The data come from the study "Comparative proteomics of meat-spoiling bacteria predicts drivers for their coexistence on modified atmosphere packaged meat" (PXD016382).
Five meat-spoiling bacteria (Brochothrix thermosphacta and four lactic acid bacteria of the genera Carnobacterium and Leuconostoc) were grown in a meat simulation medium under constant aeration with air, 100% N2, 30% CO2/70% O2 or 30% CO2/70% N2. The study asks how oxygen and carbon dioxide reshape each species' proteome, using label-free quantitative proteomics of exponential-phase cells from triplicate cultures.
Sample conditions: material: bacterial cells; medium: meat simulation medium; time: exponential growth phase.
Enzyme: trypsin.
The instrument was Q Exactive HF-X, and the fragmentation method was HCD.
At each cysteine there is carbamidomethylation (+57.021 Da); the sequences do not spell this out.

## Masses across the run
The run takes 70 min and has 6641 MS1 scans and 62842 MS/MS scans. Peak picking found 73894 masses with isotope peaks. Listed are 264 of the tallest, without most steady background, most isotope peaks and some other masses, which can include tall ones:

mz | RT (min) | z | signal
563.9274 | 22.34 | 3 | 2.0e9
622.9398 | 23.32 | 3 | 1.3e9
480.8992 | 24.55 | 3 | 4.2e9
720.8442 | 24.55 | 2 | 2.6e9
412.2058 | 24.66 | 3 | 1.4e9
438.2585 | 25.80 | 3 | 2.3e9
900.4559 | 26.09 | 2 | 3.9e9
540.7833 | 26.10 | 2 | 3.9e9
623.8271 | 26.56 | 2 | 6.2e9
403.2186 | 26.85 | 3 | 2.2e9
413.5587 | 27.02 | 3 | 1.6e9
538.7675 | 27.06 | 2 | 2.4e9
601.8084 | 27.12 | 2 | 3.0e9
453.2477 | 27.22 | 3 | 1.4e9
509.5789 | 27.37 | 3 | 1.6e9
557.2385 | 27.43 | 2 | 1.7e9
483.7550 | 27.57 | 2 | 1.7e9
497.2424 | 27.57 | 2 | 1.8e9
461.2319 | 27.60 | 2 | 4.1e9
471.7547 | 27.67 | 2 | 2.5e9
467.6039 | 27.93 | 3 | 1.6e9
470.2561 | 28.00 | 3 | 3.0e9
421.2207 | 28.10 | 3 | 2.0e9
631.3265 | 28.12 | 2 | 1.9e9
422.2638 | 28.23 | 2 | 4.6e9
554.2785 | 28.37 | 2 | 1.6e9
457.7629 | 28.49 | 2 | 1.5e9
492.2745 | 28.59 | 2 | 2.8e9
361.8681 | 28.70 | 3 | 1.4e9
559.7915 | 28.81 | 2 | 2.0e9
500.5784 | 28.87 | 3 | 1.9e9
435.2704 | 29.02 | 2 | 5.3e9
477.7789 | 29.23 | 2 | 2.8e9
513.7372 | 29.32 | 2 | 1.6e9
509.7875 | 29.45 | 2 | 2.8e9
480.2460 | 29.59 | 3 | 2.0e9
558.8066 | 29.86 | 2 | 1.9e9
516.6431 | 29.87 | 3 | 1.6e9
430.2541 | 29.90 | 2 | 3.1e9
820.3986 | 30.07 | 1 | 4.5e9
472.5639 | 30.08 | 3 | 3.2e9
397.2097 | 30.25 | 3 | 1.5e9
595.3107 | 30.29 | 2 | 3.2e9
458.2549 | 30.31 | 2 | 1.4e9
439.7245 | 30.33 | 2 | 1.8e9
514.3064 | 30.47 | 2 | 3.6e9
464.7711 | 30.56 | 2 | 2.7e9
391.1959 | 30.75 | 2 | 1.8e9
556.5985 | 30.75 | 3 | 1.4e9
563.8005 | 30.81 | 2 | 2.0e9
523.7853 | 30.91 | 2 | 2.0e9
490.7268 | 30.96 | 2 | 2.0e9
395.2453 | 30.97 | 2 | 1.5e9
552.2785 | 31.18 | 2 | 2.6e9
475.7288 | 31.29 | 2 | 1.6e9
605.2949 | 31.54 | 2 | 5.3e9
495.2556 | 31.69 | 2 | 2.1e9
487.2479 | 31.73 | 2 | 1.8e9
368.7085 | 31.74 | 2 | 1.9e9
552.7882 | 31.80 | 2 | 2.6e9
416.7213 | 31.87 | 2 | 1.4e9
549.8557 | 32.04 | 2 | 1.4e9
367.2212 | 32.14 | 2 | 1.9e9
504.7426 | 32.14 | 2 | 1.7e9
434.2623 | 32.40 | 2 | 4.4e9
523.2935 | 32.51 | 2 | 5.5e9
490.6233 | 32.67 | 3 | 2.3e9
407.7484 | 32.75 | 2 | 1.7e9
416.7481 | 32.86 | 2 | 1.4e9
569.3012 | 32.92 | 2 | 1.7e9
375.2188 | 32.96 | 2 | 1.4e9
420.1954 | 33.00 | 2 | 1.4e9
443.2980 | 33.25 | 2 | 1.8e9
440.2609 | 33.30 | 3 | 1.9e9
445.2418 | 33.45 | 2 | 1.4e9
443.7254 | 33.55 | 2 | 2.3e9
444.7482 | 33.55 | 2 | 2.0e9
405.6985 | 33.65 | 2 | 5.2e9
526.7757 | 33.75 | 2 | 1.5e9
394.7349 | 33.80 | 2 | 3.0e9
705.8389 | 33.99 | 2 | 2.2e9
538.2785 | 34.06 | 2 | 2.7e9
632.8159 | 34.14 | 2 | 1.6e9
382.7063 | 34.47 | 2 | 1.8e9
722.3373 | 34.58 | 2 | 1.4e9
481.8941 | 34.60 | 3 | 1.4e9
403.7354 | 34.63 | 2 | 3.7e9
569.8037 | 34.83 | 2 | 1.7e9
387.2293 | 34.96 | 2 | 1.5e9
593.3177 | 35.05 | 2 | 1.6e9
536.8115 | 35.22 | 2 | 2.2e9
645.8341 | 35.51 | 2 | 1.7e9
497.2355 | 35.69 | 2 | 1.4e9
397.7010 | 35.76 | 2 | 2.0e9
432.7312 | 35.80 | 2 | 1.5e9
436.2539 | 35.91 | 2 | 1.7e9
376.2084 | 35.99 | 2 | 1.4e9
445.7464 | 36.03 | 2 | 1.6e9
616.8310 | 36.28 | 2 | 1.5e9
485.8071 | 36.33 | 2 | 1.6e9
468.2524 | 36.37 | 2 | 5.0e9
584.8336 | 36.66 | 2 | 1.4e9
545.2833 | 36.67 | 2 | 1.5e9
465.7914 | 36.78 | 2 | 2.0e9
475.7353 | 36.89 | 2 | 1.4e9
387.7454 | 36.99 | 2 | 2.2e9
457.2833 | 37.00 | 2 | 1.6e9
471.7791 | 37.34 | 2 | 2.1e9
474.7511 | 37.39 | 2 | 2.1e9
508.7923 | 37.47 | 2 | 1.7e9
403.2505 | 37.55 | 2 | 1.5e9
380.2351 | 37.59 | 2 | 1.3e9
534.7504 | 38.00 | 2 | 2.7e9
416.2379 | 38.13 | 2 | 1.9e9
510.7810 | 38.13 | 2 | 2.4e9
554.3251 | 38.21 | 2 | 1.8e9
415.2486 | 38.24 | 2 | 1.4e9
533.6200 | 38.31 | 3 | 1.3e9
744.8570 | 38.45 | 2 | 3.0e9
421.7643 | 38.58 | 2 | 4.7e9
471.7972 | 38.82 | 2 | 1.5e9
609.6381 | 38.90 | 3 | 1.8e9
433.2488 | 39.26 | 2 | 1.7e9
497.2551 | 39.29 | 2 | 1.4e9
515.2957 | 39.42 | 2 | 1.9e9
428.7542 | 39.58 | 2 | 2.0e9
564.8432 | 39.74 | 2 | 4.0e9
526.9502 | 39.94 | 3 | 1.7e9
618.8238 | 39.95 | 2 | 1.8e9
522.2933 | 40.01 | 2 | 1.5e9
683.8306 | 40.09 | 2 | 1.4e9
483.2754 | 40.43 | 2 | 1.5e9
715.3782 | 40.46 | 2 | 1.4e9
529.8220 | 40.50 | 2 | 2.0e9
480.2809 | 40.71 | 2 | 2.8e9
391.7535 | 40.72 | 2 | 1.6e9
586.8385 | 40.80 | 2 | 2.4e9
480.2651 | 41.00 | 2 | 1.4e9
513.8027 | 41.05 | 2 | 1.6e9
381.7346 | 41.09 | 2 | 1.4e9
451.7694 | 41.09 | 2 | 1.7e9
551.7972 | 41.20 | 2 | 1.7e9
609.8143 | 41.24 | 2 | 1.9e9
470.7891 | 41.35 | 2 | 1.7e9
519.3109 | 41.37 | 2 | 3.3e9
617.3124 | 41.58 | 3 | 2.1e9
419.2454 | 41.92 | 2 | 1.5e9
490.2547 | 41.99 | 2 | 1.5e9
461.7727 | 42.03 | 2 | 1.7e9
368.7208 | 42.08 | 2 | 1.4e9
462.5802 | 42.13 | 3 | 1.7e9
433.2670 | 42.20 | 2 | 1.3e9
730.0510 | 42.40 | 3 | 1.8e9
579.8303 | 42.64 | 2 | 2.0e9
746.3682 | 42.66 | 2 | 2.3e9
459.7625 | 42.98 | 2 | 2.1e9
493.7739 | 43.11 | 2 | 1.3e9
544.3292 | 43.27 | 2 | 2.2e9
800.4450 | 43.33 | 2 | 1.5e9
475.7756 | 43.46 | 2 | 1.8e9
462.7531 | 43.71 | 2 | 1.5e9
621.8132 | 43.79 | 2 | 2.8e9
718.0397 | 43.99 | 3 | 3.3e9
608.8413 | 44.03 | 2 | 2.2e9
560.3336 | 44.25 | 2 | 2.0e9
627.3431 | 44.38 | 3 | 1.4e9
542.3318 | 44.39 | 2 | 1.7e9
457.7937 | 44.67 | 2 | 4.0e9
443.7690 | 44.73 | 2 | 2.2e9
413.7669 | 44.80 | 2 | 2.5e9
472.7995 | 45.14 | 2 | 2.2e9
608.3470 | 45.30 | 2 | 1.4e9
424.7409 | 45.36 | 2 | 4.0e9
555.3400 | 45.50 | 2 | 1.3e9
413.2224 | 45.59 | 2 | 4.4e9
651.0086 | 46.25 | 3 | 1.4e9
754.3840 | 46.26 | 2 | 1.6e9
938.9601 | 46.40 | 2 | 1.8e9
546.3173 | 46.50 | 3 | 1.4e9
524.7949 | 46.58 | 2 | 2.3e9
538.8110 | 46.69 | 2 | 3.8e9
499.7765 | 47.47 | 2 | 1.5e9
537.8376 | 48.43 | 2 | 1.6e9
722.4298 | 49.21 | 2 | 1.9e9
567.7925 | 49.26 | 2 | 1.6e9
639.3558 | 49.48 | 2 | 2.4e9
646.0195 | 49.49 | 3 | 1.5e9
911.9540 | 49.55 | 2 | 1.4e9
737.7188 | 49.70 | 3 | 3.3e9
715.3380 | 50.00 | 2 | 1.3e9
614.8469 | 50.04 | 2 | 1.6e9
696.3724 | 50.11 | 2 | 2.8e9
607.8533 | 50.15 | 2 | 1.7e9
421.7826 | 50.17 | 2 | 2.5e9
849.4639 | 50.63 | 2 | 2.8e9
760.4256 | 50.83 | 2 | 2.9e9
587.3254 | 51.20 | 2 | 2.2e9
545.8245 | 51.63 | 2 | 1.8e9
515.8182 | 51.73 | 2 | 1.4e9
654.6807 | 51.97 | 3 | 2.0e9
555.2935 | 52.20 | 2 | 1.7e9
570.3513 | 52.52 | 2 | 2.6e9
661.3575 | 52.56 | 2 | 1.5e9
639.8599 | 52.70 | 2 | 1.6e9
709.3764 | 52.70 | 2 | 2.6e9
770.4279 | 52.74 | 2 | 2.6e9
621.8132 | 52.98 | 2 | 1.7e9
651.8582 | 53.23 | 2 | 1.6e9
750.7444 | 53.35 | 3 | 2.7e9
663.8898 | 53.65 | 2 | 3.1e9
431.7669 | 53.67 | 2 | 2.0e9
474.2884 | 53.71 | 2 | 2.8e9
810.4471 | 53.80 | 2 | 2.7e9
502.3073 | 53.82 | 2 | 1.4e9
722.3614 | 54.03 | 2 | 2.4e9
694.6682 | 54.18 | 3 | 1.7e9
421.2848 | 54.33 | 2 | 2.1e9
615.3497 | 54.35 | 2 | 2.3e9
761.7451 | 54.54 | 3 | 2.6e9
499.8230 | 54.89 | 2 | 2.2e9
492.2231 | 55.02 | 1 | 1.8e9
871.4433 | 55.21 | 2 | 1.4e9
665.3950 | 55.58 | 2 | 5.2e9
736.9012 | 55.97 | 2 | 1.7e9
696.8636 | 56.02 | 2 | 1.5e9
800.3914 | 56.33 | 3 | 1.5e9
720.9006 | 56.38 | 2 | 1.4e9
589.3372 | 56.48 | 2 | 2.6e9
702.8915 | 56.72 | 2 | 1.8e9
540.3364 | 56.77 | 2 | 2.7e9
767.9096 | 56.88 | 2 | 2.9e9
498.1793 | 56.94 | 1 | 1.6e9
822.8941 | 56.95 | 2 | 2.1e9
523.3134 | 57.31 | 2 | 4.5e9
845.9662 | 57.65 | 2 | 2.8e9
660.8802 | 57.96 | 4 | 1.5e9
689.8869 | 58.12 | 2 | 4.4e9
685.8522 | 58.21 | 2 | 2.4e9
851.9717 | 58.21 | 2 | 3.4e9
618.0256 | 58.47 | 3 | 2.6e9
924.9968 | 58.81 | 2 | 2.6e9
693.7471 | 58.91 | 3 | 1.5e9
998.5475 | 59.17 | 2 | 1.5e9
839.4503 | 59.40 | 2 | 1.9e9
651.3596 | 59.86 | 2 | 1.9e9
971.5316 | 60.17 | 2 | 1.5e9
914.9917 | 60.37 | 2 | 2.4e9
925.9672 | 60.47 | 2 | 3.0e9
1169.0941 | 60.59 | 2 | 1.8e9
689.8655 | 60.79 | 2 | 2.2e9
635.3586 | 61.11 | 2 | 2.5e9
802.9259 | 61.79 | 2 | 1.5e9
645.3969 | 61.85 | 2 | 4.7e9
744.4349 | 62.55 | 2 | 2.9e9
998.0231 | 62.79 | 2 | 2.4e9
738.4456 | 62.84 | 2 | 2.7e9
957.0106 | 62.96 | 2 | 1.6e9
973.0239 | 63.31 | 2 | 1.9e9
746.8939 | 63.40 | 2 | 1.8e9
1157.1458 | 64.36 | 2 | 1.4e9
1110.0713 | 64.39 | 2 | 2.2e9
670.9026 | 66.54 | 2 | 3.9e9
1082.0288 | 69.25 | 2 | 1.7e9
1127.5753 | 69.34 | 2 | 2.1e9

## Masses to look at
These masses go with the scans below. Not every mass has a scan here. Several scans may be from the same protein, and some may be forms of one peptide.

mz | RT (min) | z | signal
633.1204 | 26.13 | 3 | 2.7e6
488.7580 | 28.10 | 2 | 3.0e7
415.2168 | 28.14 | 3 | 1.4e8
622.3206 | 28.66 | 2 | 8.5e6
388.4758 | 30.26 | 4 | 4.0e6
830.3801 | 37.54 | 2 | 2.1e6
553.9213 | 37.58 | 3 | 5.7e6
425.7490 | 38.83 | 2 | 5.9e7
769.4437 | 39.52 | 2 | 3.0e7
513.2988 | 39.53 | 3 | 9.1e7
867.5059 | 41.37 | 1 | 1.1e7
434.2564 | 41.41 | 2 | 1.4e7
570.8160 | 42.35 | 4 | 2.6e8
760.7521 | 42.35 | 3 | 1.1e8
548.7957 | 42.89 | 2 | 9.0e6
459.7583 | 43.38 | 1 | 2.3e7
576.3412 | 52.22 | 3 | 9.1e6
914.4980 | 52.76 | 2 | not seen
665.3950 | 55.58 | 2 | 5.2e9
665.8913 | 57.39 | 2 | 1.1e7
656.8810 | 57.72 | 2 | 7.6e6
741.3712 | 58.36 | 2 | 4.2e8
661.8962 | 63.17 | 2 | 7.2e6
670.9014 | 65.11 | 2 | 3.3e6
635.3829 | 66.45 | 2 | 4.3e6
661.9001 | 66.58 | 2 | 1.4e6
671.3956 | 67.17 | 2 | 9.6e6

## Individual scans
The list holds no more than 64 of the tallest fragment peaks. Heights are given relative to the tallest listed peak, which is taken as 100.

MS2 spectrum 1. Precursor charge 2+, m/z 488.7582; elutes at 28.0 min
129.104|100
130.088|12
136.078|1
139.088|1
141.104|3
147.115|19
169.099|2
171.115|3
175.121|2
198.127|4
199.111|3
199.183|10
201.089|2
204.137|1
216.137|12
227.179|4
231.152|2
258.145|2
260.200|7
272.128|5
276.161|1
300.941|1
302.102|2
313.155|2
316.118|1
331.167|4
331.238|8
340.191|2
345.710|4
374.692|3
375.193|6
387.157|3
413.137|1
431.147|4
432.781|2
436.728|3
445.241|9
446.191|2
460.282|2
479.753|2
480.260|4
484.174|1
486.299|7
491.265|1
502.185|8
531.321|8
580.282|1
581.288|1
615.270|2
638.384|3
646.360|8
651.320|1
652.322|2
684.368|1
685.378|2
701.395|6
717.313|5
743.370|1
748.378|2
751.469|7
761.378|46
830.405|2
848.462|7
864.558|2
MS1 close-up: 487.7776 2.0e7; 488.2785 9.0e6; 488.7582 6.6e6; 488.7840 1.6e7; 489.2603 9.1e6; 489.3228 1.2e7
First choice: SKDDAEALK, probability 99%
Fragment matches:
mz,ion
129.104,y1-H2O+
130.088,y1-NH3+
147.115,y1+
198.127,b2-H2O+
199.111,b2-NH3+
216.137,b2+
260.200,y2+
272.128,AEA internal
302.102,DDA internal
313.155,b3-H2O+
316.118,DAE internal
331.167,b3+
331.238,y3+
387.157,DAEA internal
431.147,DDAE internal
436.728,y8-NH3++
445.241,y8++
446.191,b4+
460.282,y4+
479.753,prec-H2O++
531.321,y5+
717.313,b7+
743.370,y7-H2O+
761.378,y7+
830.405,b8+

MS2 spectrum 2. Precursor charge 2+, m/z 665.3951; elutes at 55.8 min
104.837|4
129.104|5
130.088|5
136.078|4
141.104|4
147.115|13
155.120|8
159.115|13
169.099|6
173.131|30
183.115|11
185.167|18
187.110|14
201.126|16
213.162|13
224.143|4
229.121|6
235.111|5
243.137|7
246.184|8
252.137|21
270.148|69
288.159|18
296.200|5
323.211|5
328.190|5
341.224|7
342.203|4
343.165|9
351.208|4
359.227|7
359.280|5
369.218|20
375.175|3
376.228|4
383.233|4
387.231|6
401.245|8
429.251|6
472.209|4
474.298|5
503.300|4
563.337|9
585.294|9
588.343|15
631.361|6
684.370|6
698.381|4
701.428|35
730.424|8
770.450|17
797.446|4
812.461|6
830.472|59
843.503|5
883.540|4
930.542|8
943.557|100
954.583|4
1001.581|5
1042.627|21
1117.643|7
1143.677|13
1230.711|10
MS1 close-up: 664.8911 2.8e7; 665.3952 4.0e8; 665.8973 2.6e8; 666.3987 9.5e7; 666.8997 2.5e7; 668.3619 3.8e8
First choice: VSTVLELNDLVK, probability 99%
Fragment matches:
mz,ion
129.104,y1-H2O+
130.088,y1-NH3+
147.115,y1+
159.115,a2+
169.099,b2-H2O+
173.131,TV-CO internal
183.115,TV-H2O internal
185.167,VL-CO internal
187.110,b2+
201.126,TV internal
213.162,VL internal
243.137,LE internal
246.184,y2+
270.148,b3-H2O+
288.159,b3+
343.165,LND internal
369.218,b4-H2O+
387.231,b4+
401.245,STVL internal
472.209,ELND internal
474.298,y4+
563.337,y10-H2O++
588.343,y5+
701.428,y6+
812.461,y7-H2O+
830.472,y7+
943.557,y8+
1042.627,y9+
1143.677,y10+
1230.711,y11+
Looks chimeric with: LDVASLVQGTGIR, 2+, precursor 664.89. Ions: b2+ 229.121, b3+ 328.190, y5+ 503.300, y6+ 631.361, y9+ 930.542, y10+ 1001.581

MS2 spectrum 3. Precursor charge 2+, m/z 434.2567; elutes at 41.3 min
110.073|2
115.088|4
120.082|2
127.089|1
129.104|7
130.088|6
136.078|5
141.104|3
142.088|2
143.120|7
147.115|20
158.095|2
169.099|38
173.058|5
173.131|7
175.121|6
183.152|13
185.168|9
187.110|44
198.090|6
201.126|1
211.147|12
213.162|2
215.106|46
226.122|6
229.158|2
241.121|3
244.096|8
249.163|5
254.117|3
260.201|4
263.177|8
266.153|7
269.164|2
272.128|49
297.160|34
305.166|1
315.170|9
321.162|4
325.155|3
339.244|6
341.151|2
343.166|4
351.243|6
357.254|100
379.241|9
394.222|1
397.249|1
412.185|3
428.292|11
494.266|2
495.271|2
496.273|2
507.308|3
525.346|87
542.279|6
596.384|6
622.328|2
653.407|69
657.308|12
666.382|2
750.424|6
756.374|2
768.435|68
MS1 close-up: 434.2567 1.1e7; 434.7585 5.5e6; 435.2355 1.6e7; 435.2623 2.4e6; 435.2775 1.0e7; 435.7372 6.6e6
First choice: VDGAPAPIK, probability 99%
Fragment matches:
mz,ion
129.104,y1-H2O+
130.088,y1-NH3+
141.104,AP-CO internal
147.115,y1+
169.099,AP internal
173.058,DG internal
183.152,PI-CO internal
187.110,a2+
211.147,PI internal
215.106,b2+
226.122,GAP internal
244.096,DGA internal
254.117,b3-H2O+
260.201,y2+
263.177,y5++
266.153,PAP internal
272.128,b3+
297.160,GAPA internal
315.170,a4+
325.155,b4-H2O+
339.244,y3-H2O+
341.151,DGAP internal
343.166,b4+
357.254,y3+
379.241,PAPI internal
428.292,y4+
525.346,y5+
596.384,y6+
653.407,y7+
750.424,y8-H2O+
768.435,y8+

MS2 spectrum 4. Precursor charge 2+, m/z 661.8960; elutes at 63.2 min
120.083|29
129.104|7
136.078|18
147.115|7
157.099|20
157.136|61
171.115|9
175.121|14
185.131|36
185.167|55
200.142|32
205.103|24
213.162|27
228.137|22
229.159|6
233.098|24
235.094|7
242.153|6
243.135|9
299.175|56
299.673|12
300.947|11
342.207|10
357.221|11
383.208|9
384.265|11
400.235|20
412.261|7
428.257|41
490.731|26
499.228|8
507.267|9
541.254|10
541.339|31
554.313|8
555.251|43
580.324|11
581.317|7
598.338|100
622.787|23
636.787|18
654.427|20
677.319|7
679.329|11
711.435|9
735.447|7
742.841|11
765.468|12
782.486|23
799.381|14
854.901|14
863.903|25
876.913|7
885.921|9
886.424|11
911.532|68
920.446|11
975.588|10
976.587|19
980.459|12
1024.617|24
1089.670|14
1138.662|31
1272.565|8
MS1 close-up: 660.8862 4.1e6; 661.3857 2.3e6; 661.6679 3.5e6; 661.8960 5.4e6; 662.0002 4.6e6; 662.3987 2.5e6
First choice: ALNIEQIIAD[Dehydrated]LK, probability 85%; other, probability 15%
Fragment matches:
mz,ion
129.104,y1-H2O+
147.115,y1+
157.136,a2+
185.131,b2+
299.175,b3+
357.221,y3+
384.265,a4+
412.261,b4+
428.257,y4+
541.339,y5+
654.427,y6+
765.468,y7-NH3+
782.486,y7+
911.532,y8+
1024.617,y9+
1138.662,y10+

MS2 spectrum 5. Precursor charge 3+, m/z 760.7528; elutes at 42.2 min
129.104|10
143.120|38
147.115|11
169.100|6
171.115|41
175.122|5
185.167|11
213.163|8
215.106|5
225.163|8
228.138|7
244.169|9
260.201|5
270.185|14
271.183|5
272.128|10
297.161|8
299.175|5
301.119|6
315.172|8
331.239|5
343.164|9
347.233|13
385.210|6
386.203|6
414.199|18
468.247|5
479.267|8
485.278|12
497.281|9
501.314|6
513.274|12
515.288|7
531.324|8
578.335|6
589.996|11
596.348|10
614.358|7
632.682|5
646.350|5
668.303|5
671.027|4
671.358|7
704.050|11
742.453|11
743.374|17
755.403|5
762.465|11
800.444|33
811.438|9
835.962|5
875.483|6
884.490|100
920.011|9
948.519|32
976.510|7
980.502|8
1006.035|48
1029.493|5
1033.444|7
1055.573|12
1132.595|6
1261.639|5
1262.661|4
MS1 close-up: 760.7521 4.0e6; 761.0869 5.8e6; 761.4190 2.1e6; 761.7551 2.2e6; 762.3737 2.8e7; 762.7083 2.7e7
Relative to scan 1, the neutral mass is about 1303.73 Da heavier. The peaks in common include that scan's y1+, y2+, y3+ and y5+.
First choice: GLVDGAPAPIKEGVSKDDAEALK, probability 99%
Fragment matches:
mz,ion
129.104,y1-H2O+
143.120,a2+
147.115,y1+
169.100,AP internal
171.115,b2+
185.167,LV-CO internal
213.163,LV internal
215.106,VD internal
260.201,y2+
270.185,b3+
272.128,VDG internal
297.161,GAPA internal
315.172,KEG internal
331.239,y3+
343.164,VDGA internal
385.210,b4+
485.278,a6+
513.274,b6+
531.324,y5+
646.350,y6+
671.027,y20+++
671.358,y20+++ isotope
704.050,y21+++
743.374,y7-H2O+
800.444,y15++
835.962,y16++
875.483,y17-H2O++
884.490,y17++
920.011,y18++
948.519,y19++
976.510,y9+
1006.035,y20++
1055.573,y21++
1132.595,y11+
1261.639,y12+

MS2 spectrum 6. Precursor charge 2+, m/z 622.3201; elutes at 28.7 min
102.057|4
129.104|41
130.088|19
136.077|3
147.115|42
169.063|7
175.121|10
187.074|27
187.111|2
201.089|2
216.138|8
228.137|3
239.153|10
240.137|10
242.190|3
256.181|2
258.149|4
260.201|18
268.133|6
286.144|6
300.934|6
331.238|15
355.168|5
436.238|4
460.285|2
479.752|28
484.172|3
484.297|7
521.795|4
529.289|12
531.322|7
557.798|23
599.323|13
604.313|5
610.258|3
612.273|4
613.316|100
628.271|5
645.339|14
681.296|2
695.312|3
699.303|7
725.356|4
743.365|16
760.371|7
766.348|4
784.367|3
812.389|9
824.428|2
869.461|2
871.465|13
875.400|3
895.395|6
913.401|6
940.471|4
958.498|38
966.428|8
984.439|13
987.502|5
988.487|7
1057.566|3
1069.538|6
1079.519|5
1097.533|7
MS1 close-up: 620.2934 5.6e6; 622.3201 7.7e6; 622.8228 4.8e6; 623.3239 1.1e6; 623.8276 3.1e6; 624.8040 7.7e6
First choice: EGVSKDD[Dehydrated]AEALK, probability 50%; EGVSKD[Dehydrated]DAEALK, probability 40%
The site of the modification is ambiguous.
Fragment matches for the leading candidate:
mz,ion
102.057,a1+
129.104,y1-H2O+
130.088,y1-NH3+
147.115,y1+
169.063,b2-H2O+
187.074,b2+
187.111,VS internal
201.089,AE internal
216.138,SK internal
242.190,y2-H2O+
258.149,a3+
260.201,y2+
268.133,b3-H2O+
286.144,b3+
331.238,y3+
355.168,b4-H2O+
436.238,y8++
460.285,y4+
479.752,y9++
529.289,y10++
531.322,y5+
557.798,y11++
613.316,prec-H2O++
695.312,b7-H2O+
725.356,y7-H2O+
743.365,y7+
766.348,b8-H2O+
871.465,y8+
895.395,b9-H2O+
913.401,b9+
958.498,y9+
966.428,b10-H2O+
984.439,b10+
1057.566,y10+
1069.538,a11+
1079.519,b11-H2O+
1097.533,b11+

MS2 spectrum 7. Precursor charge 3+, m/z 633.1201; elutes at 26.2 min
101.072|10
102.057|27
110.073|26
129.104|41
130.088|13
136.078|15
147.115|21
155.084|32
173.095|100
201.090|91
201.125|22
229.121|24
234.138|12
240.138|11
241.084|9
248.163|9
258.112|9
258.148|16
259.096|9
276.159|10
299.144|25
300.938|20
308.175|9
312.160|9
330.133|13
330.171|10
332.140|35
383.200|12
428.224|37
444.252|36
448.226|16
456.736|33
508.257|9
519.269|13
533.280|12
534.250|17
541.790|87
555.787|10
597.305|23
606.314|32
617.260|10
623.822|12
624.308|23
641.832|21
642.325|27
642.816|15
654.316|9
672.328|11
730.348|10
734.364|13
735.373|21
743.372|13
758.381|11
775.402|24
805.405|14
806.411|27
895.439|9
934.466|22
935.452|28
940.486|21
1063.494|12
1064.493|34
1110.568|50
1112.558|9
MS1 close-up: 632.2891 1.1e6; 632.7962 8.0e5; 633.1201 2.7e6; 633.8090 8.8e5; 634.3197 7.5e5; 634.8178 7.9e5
First choice: no confident match

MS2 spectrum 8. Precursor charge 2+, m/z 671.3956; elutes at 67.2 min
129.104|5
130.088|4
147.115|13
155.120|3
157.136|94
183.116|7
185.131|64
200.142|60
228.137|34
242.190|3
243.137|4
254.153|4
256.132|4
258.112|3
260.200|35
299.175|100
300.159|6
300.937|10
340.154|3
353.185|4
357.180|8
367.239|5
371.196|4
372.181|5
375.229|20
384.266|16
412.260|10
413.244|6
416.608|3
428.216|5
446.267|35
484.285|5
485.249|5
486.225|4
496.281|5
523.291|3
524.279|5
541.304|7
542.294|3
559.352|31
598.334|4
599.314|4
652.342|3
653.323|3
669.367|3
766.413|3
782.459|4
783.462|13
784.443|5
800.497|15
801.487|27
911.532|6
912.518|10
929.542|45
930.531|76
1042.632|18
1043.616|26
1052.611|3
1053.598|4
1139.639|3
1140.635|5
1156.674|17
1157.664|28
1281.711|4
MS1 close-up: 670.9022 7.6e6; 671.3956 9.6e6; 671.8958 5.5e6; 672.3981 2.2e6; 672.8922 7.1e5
Compared with scan 4, the neutral mass is about 19.00 Da heavier. The peaks in common include that scan's b2+ and y1+. Moved by the same mass: scan 4's y10+ to 1157.664.
First choice: ALN[Deamidated]IEQIIADLK, probability 50%; ALNIEQIIADLK as its M+1 isotope, probability 35%; ALNIEQ[Deamidated]IIADLK, probability 10%
Fragment matches for the leading candidate:
mz,ion
129.104,y1-H2O+
130.088,y1-NH3+
147.115,y1+
157.136,a2+
185.131,b2+
242.190,y2-H2O+
243.137,IE internal
258.112,EQ internal
260.200,y2+
300.159,b3+
353.185,IEQ-H2O internal
371.196,IEQ internal
375.229,y3+
413.244,b4+
446.267,y4+
484.285,IEQI internal
486.225,N[Deamidated]IEQ internal
524.279,b5-H2O+
542.294,b5+
559.352,y5+
652.342,b6-H2O+
653.323,b6-NH3+
766.413,b7-NH3+
800.497,y7+
911.532,y8-H2O+
912.518,y8-NH3+
929.542,y8+
1042.632,y9+
1139.639,y10-H2O+
1140.635,y10-NH3+
1157.664,y10+

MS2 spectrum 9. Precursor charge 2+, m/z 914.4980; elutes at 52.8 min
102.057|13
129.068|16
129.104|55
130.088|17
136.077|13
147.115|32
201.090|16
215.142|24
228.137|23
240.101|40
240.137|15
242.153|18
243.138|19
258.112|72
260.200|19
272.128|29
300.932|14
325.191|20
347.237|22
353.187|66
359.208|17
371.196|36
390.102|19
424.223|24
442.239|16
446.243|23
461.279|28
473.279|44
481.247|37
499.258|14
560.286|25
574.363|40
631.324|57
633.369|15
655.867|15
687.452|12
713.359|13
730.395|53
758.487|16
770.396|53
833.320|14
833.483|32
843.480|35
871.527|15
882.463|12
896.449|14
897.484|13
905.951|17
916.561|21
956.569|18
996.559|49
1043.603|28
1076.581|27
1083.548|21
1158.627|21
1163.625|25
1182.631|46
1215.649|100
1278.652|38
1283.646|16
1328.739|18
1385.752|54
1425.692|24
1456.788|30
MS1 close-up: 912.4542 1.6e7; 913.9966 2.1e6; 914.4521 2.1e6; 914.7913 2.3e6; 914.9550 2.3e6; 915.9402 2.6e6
First choice: EQLAGLGDSLIVANSPSR as its M+1 isotope, probability 99%
Fragment matches:
mz,ion
102.057,a1+
129.068,AG internal
228.137,GLG internal
240.101,b2-H2O+
242.153,QL internal
258.112,b2+
272.128,SPS internal
353.187,b3-H2O+
359.208,y3+
371.196,b3+
424.223,b4-H2O+
442.239,b4+
446.243,y4+
481.247,b5-H2O+
499.258,b5+
560.286,y5+
631.324,y6+
655.867,y13-H2O++
713.359,y7-NH3+
730.395,y7+
843.480,y8+
956.569,y9+
1043.603,y10+
1158.627,y11+
1215.649,y12+
1328.739,y13+
1385.752,y14+
1456.788,y15+

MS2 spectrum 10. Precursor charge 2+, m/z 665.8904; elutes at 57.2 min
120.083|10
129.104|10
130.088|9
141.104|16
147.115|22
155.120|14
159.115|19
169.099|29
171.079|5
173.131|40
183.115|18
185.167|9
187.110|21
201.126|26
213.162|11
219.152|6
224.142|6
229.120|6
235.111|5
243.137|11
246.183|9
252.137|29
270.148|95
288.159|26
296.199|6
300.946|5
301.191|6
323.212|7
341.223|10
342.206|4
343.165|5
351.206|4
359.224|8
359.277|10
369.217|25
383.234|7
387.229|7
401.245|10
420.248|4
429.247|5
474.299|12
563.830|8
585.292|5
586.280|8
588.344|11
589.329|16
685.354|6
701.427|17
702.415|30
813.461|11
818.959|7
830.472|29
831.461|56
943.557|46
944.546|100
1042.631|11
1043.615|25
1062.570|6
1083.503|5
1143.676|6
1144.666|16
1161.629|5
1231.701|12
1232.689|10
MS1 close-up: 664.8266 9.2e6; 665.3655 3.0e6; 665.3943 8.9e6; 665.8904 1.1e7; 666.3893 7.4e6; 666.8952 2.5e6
Relative to scan 2, this peptide measures about 0.99 Da heavier. Shared peaks include scan 2's b2+, b3+, b4+, y1+, y2+ and y4+. Moved by the same mass: scan 2's y5+ to 589.329, y6+ to 702.415, y7+ to 831.461, y8+ to 944.546, y9+ to 1043.615.
First choice: VSTVLELN[Deamidated]DLVK, probability 98%
Fragment matches:
mz,ion
129.104,y1-H2O+
130.088,y1-NH3+
147.115,y1+
159.115,a2+
169.099,b2-H2O+
173.131,TV-CO internal
183.115,TV-H2O internal
185.167,VL-CO internal
187.110,b2+
201.126,TV internal
213.162,VL internal
229.120,LN[Deamidated] internal
243.137,LE internal
246.183,y2+
270.148,b3-H2O+
288.159,b3+
342.206,VLE internal
369.217,b4-H2O+
387.229,b4+
401.245,STVL internal
474.299,y4+
563.830,y10-H2O++
589.329,y5+
702.415,y6+
831.461,y7+
944.546,y8+
1043.615,y9+
1144.666,y10+
1231.701,y11+

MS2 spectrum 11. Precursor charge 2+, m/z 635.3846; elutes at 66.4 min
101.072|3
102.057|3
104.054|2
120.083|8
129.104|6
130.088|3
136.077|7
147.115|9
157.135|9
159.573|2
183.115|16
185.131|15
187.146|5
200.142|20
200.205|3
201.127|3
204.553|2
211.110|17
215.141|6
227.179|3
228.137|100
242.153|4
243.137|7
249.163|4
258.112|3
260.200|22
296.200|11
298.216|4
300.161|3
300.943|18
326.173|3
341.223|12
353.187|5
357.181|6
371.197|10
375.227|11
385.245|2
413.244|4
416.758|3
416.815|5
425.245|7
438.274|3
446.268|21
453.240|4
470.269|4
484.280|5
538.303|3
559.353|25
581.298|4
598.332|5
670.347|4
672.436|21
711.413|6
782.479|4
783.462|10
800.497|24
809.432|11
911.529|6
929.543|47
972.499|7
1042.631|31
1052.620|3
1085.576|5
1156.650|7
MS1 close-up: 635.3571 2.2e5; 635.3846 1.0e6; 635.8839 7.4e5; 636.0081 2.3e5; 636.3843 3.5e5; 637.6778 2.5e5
First choice: LNIEQIIADLK, probability 99%
Fragment matches:
mz,ion
101.072,immonium Q
102.057,immonium E
129.104,y1-H2O+
130.088,y1-NH3+
147.115,y1+
157.135,IA-CO internal
185.131,IA internal
200.142,a2+
211.110,b2-NH3+
215.141,IE-CO internal
227.179,II internal
228.137,b2+
242.153,QI internal
243.137,IE internal
258.112,EQ internal
260.200,y2+
298.216,IIA internal
300.161,IAD internal
341.223,b3+
353.187,IEQ-H2O internal
357.181,NIE internal
371.197,IEQ internal
375.227,y3+
413.244,IIAD internal
446.268,y4+
453.240,b4-NH3+
470.269,b4+
484.280,IEQI internal
559.353,y5+
581.298,b5-NH3+
598.332,b5+
672.436,y6+
711.413,b6+
782.479,y7-H2O+
800.497,y7+
911.529,y8-H2O+
929.543,y8+
1042.631,y9+

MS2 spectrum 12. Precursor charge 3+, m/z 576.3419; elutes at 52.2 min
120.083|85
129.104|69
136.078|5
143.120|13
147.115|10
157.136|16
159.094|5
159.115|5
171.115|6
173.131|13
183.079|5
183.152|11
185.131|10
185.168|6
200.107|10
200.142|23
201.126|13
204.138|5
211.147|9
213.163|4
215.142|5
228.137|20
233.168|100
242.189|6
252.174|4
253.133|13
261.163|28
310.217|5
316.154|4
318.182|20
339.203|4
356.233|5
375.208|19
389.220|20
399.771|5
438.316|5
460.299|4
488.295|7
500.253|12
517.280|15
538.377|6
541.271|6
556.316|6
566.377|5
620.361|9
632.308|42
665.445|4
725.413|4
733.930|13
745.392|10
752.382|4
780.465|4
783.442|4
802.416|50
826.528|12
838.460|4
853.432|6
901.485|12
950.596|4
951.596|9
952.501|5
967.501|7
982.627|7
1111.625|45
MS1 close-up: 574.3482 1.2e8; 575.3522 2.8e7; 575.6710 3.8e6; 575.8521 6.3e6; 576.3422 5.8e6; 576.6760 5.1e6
First choice: FINLKPIVGLDQAGGGK, probability 99%
Fragment matches:
mz,ion
120.083,immonium F
129.104,y1-H2O+
143.120,GL-CO internal
147.115,y1+
171.115,GL internal
183.152,PI-CO internal
185.168,IV-CO internal
200.107,QA internal
200.142,IN-CO internal
204.138,y2+
211.147,PI internal
213.163,IV internal
228.137,IN internal
233.168,a2+
242.189,LK internal
261.163,b2+
310.217,PIV internal
318.182,y4+
356.233,NLK internal
375.208,b3+
389.220,y5+
438.316,KPIV internal
460.299,a4+
488.295,b4+
500.253,y6-NH3+
517.280,y6+
556.316,y12++
620.361,y13++
632.308,y7+
725.413,b14-NH3++
733.930,b14++
745.392,y8+
802.416,y9+
826.528,b7+
901.485,y10+
982.627,b9+
1111.625,y12+

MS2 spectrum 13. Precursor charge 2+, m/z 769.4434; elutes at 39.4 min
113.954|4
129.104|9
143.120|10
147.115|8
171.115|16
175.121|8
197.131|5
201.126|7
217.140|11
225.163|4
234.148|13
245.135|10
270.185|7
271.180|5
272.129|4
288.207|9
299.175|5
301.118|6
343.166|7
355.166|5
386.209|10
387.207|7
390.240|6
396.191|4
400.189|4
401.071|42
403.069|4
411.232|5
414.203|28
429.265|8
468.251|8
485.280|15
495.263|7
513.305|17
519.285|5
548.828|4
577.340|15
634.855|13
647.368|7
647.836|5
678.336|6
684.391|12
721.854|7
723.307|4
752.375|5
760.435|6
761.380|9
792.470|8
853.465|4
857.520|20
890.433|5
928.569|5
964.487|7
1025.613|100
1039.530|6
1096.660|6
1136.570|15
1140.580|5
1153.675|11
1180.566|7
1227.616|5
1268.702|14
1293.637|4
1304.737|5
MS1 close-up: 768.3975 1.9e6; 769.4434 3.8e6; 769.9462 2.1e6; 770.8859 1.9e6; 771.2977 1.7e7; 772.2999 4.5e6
Compared with scan 5, this peptide measures about 742.36 Da lighter. Recurring here: scan 5's b2+, b3+ and y1+. Moved by the same mass, divided by the ion's charge: that scan's y9+ to 234.148 (y2+ here), y11+ to 390.240 (y4+ here), y12+ to 519.285 (y5+ here), y15++ to 429.265 (y8++ here), y17++ to 513.305 (y10++ here).
First choice: GLVDGAPAPIKEGVSK, probability 99%
Fragment matches:
mz,ion
129.104,y1-H2O+
143.120,a2+
147.115,y1+
171.115,b2+
234.148,y2+
270.185,b3+
272.129,VDG internal
343.166,VDGA internal
390.240,y4+
429.265,y8++
495.263,b6-H2O+
513.305,y10++
519.285,y5+
548.828,y11++
577.340,y12++
634.855,y13++
684.391,y14++
760.435,prec-H2O++
857.520,y8+
1025.613,y10+
1096.660,y11+
1153.675,y12+
1268.702,y13+
1304.737,b14+

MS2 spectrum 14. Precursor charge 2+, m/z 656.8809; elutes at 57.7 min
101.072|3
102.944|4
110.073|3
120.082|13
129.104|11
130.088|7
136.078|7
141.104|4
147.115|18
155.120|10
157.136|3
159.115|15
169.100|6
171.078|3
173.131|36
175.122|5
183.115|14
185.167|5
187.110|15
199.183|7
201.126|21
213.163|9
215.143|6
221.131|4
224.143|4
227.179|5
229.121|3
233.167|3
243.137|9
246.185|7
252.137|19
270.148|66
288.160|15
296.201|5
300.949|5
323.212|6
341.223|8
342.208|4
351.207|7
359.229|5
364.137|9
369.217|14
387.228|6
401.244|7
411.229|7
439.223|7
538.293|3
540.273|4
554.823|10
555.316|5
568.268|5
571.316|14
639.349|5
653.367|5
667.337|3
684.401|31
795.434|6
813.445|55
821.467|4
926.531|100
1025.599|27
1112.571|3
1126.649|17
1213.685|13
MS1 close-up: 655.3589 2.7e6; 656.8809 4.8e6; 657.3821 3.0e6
Compared with scan 2, the neutral mass is about 17.03 Da lighter. Recurring here: that scan's b2+, b3+, b4+, y1+ and y2+. Moved by the same mass: scan 2's y5+ to 571.316, y6+ to 684.401, y7+ to 813.445, y8+ to 926.531, y9+ to 1025.599.
First choice: VSTVLELN[Ammonia-loss]DLVK, probability 70%; other, probability 30%
Fragment matches:
mz,ion
129.104,y1-H2O+
130.088,y1-NH3+
147.115,y1+
159.115,a2+
169.100,b2-H2O+
173.131,TV-CO internal
183.115,TV-H2O internal
185.167,VL-CO internal
187.110,b2+
201.126,TV internal
213.163,VL internal
215.143,LE-CO internal
229.121,DL internal
243.137,LE internal
246.185,y2+
270.148,b3-H2O+
288.160,b3+
342.208,VLE internal
369.217,b4-H2O+
387.228,b4+
401.244,STVL internal
439.223,LN[Ammonia-loss]DL internal
554.823,y10-H2O++
555.316,y10-NH3++
571.316,y5+
684.401,y6+
795.434,y7-H2O+
813.445,y7+
926.531,y8+
1025.599,y9+
1126.649,y10+
1213.685,y11+

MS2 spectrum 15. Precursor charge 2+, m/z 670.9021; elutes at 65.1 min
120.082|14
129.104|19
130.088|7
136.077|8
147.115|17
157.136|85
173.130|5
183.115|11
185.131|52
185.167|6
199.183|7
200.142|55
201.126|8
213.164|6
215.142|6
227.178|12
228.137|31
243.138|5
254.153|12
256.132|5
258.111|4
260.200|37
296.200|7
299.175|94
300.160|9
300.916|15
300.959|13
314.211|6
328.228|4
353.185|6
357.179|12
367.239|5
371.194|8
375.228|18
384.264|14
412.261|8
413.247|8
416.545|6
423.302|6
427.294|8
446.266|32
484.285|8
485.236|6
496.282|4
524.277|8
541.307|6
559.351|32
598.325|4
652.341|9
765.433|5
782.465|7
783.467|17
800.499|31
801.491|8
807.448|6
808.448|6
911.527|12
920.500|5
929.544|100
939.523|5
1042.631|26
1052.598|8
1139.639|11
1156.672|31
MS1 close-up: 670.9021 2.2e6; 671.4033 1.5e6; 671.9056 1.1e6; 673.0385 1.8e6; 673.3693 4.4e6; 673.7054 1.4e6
Relative to scan 4, the neutral mass is about 18.01 Da heavier. Recurring here: that scan's b2+, b3+, b4+ and y1+. Shifted by that mass: that scan's y3+ to 375.228, y4+ to 446.266, y5+ to 559.351, y7+ to 800.499, y8+ to 929.544.
First choice: ALNIEQIIADLK, probability 99%
Fragment matches:
mz,ion
129.104,y1-H2O+
130.088,y1-NH3+
147.115,y1+
157.136,a2+
185.131,b2+
199.183,II-CO internal
200.142,LN-CO internal
215.142,IE-CO internal
227.178,II internal
228.137,LN internal
243.138,IE internal
258.111,EQ internal
260.200,y2+
299.175,b3+
300.160,IAD internal
357.179,NIE internal
375.228,y3+
384.264,a4+
412.261,b4+
413.247,IIAD internal
446.266,y4+
484.285,IEQI internal
524.277,b5-NH3+
541.307,b5+
559.351,y5+
652.341,b6-NH3+
783.467,y7-NH3+
800.499,y7+
911.527,y8-H2O+
929.544,y8+
1042.631,y9+
1139.639,y10-NH3+
1156.672,y10+

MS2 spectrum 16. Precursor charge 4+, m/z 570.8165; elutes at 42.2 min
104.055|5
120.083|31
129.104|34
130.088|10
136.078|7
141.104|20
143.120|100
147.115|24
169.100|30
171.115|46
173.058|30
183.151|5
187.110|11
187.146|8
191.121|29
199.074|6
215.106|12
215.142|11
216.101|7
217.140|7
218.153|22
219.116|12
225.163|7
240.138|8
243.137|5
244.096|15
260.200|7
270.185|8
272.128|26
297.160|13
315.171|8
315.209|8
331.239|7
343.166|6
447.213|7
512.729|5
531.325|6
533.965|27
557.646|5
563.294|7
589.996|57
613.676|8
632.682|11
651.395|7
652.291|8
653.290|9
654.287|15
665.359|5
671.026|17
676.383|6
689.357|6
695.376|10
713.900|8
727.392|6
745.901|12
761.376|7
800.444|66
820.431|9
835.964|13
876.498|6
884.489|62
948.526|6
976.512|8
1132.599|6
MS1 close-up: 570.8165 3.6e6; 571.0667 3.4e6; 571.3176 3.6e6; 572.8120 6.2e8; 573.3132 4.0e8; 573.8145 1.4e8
The same neutral mass as scan 5, at another charge and at about the same time. Recurring here: that scan's y5+, y9+, y11+, y15++, y16++, y17++, y19++ and y20+++.
First choice: GLVDGAPAPIKEGVSKDDAEALK, probability 99%
Fragment matches:
mz,ion
129.104,y1-H2O+
130.088,y1-NH3+
141.104,AP-CO internal
143.120,a2+
147.115,y1+
169.100,AP internal
171.115,b2+
173.058,DG internal
187.110,VS internal
215.106,VD internal
240.138,APA internal
244.096,DGA internal
260.200,y2+
270.185,b3+
272.128,VDG internal
297.160,y8+++
315.171,KEG internal
315.209,VSK internal
331.239,y3+
343.166,VDGA internal
531.325,y5+
533.965,y15+++
557.646,y16+++
589.996,y17+++
613.676,y18+++
632.682,y19+++
671.026,y20+++
695.376,y13++
761.376,y7+
800.444,y15++
835.964,y16++
884.489,y17++
948.526,y19++
976.512,y9+
1132.599,y11+

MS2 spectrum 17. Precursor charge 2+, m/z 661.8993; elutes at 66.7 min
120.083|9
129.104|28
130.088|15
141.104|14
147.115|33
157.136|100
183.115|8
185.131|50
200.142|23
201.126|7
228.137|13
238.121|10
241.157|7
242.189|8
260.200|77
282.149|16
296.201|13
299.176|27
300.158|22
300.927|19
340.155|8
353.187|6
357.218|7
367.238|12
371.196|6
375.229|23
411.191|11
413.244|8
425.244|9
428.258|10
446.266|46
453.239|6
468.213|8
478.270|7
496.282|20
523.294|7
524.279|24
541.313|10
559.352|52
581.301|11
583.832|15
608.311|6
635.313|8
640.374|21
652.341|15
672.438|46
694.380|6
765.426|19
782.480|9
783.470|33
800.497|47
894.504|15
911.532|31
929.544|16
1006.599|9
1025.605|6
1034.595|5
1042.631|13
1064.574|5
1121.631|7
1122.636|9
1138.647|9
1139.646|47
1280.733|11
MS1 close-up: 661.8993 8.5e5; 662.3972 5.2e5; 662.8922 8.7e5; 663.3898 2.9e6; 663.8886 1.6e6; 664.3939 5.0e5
The same precursor as scan 4, but 4 min later. A modification may sit on another residue here, which would move the fragments between the two sites. Recurring here: scan 4's b2+, b3+, y1+ and y8+.
First choice: ALNIE[Dehydrated]QIIADLK, probability 85%; other, probability 15%
Fragment matches:
mz,ion
129.104,y1-H2O+
130.088,y1-NH3+
147.115,y1+
157.136,a2+
185.131,b2+
200.142,LN-CO internal
228.137,LN internal
242.189,y2-H2O+
260.200,y2+
282.149,b3-NH3+
299.176,b3+
300.158,IAD internal
353.187,IE[Dehydrated]Q internal
357.218,y3-H2O+
375.229,y3+
413.244,IIAD internal
428.258,y4-H2O+
446.266,y4+
523.294,b5+
559.352,y5+
672.438,y6+
782.480,y7-H2O+
783.470,y7-NH3+
800.497,y7+
894.504,y8-NH3+
911.532,y8+
1006.599,y9-H2O+
1121.631,y10-NH3+
1122.636,y10-NH3+ isotope

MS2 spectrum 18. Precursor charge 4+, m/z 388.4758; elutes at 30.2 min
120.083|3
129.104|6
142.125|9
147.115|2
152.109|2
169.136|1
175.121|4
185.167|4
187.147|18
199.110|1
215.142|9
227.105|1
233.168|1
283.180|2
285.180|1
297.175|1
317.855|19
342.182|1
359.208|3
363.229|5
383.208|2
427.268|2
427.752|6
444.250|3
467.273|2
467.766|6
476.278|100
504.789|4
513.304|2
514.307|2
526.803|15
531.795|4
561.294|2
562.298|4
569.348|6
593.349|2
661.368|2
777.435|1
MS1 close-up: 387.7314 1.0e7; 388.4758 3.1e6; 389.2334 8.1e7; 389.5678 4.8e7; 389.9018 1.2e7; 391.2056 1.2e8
First choice: unidentified

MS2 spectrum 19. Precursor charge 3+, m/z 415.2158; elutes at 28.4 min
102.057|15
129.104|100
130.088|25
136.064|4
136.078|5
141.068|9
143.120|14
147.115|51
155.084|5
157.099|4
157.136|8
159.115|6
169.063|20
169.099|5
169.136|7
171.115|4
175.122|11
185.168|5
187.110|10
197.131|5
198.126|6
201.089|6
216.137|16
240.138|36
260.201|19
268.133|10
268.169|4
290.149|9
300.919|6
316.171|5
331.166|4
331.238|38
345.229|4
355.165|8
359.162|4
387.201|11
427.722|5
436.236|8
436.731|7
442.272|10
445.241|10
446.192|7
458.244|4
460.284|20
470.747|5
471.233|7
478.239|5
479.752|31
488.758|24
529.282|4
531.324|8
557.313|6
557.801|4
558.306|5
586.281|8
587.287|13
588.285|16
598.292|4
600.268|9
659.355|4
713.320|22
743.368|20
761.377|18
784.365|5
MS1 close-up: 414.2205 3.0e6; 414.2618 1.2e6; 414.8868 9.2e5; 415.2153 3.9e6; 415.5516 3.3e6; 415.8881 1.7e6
First choice: EGVS[Dehydrated]KDDAEALK, probability 35%; EGVSKD[Dehydrated]DAEALK, probability 25%; EGVSKDD[Dehydrated]AEALK, probability 20%; E[Dehydrated]GVSKDDAEALK, probability 5%
The site of the modification is ambiguous.
Fragment matches for the leading candidate:
mz,ion
102.057,a1+
129.104,y1-H2O+
130.088,y1-NH3+
147.115,y1+
157.099,GV internal
169.063,b2-H2O+
169.099,VS[Dehydrated] internal
198.126,S[Dehydrated]K internal
201.089,AE internal
260.201,y2+
268.133,b3-H2O+
331.238,y3+
355.165,b4+
359.162,KDD internal
436.236,y8-H2O++
436.731,y8-NH3++
442.272,y4-H2O+
445.241,y8++
460.284,y4+
470.747,y9-H2O++
479.752,y9++
529.282,y10++
531.324,y5+
557.801,y11++
558.306,y11++ isotope
598.292,b6+
713.320,b7+
743.368,y7-H2O+
761.377,y7+
784.365,b8+

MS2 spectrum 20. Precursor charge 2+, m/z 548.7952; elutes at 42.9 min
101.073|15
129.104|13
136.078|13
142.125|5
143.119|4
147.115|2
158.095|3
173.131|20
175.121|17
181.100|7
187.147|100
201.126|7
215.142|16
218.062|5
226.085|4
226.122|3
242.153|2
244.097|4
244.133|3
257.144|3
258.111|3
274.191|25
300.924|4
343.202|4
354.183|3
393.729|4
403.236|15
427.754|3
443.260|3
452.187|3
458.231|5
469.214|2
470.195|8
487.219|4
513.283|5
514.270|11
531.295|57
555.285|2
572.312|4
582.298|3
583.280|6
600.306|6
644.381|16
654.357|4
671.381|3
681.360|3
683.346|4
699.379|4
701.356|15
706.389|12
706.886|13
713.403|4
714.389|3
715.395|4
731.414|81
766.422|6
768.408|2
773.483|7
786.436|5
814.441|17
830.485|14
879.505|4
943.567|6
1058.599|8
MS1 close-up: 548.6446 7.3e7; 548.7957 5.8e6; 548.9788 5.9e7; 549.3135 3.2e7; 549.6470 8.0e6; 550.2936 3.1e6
First choice: YCTEVLLAK, probability 55%; KDVDAAYVSK as its M+1 isotope, probability 10%; other, probability 35%
More than one peptide fits the precursor and some of the fragments.
Fragment matches for the leading candidate:
mz,ion
136.078,immonium Y
147.115,y1+
201.126,y2-NH3+
773.483,y7+

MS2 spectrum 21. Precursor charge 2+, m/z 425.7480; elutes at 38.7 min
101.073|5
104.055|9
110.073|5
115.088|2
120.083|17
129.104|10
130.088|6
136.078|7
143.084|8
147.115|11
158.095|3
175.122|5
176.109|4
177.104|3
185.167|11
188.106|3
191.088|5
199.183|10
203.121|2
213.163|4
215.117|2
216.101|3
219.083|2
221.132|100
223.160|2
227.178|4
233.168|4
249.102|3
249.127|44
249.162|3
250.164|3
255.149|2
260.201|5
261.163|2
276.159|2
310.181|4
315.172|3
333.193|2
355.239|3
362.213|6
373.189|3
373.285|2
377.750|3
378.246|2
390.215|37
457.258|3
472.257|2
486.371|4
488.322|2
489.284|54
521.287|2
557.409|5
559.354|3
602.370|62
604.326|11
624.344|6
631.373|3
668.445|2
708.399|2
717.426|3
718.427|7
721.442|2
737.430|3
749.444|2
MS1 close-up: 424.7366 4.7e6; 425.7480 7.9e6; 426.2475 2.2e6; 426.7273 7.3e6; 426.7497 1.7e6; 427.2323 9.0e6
First choice: unknown

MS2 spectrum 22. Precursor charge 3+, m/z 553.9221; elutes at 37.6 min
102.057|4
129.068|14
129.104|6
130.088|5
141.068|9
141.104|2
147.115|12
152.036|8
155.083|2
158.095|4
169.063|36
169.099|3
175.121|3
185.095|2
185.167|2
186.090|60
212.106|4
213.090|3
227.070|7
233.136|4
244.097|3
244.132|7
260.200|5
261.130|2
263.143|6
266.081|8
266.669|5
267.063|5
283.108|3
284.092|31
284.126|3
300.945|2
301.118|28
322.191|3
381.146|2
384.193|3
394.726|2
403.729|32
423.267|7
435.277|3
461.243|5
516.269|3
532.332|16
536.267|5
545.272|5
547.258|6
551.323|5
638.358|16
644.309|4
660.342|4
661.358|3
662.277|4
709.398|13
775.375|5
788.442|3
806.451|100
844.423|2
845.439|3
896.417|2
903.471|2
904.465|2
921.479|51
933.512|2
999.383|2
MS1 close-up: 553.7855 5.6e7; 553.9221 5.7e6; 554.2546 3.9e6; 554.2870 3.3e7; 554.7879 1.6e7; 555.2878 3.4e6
First choice: DGTQHESDEEPIFR, probability 90%
Fragment matches:
mz,ion
102.057,immonium E
158.095,y1-NH3+
175.121,y1+
266.669,y4++
322.191,y2+
435.277,y3+
532.332,y4+
999.383,b9+
Looks chimeric with: GQDPASQYLK, 2+, precursor 553.79. Ions: y1+ 147.115, b2+ 186.090, y2+ 260.200, b3+ 301.118, y3+ 423.267, y4+ 551.323, y5+ 638.358, y6+ 709.398, y7+ 806.451, y8+ 921.479

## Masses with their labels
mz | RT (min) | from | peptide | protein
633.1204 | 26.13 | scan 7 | no label | -
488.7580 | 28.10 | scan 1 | SKDDAEALK | rplL
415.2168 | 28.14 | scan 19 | EGVS[Dehydrated]KDDAEALK (site uncertain) | rplL
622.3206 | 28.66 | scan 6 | EGVSKDD[Dehydrated]AEALK (site uncertain) | rplL
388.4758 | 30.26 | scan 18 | no label | -
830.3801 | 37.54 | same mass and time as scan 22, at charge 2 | DGTQHESDEEPIFR | DegV family protein (A0AAW9K3G5)
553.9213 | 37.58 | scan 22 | DGTQHESDEEPIFR | DegV family protein (A0AAW9K3G5)
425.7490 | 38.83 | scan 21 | no label | -
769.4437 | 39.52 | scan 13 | GLVDGAPAPIKEGVSK | rplL
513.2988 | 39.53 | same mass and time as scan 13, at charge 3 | GLVDGAPAPIKEGVSK | rplL
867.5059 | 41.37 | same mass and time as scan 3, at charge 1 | VDGAPAPIK | rplL
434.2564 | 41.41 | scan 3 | VDGAPAPIK | rplL
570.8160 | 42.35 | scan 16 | GLVDGAPAPIKEGVSKDDAEALK | rplL
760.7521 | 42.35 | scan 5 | GLVDGAPAPIKEGVSKDDAEALK | rplL
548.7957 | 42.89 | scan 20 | YCTEVLLAK (uncertain) | DegV family protein (A0AAW9K3G5), if the peptide is right
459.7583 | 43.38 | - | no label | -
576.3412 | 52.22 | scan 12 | FINLKPIVGLDQAGGGK | DegV family protein (A0AAW9K3G5)
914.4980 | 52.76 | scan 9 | EQLAGLGDSLIVANSPSR as its M+1 isotope | DegV family protein (A0AAW9K3G5)
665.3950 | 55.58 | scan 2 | VSTVLELNDLVK | rplL
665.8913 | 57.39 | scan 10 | VSTVLELN[Deamidated]DLVK | rplL
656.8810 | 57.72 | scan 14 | VSTVLELN[Ammonia-loss]DLVK (uncertain) | rplL, if the peptide is right
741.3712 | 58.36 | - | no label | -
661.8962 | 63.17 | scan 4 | ALNIEQIIAD[Dehydrated]LK | rplL
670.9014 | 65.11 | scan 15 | ALNIEQIIADLK | rplL
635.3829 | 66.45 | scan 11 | LNIEQIIADLK | rplL
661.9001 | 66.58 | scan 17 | ALNIE[Dehydrated]QIIADLK | rplL
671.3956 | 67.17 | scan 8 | ALN[Deamidated]IEQIIADLK (modification uncertain) | rplL

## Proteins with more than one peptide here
- Scans 1, 2, 3, 4, 5, 6, 8, 10, 11, 13, 15, 16, 17 and 19: 8 peptides of Large ribosomal subunit protein bL12 (rplL, A0AAW9K7U4). These scans cover residues 2-25 and 86-108 of its 121 residues. Scan 14 may belong here too.
- Scans 9, 12 and 22: 3 peptides of DegV family protein (RAK27_03735, A0AAW9K3G5). These scans cover residues 228-241, 260-277 and 503-519 of its 609 residues. Scan 20 may belong here too.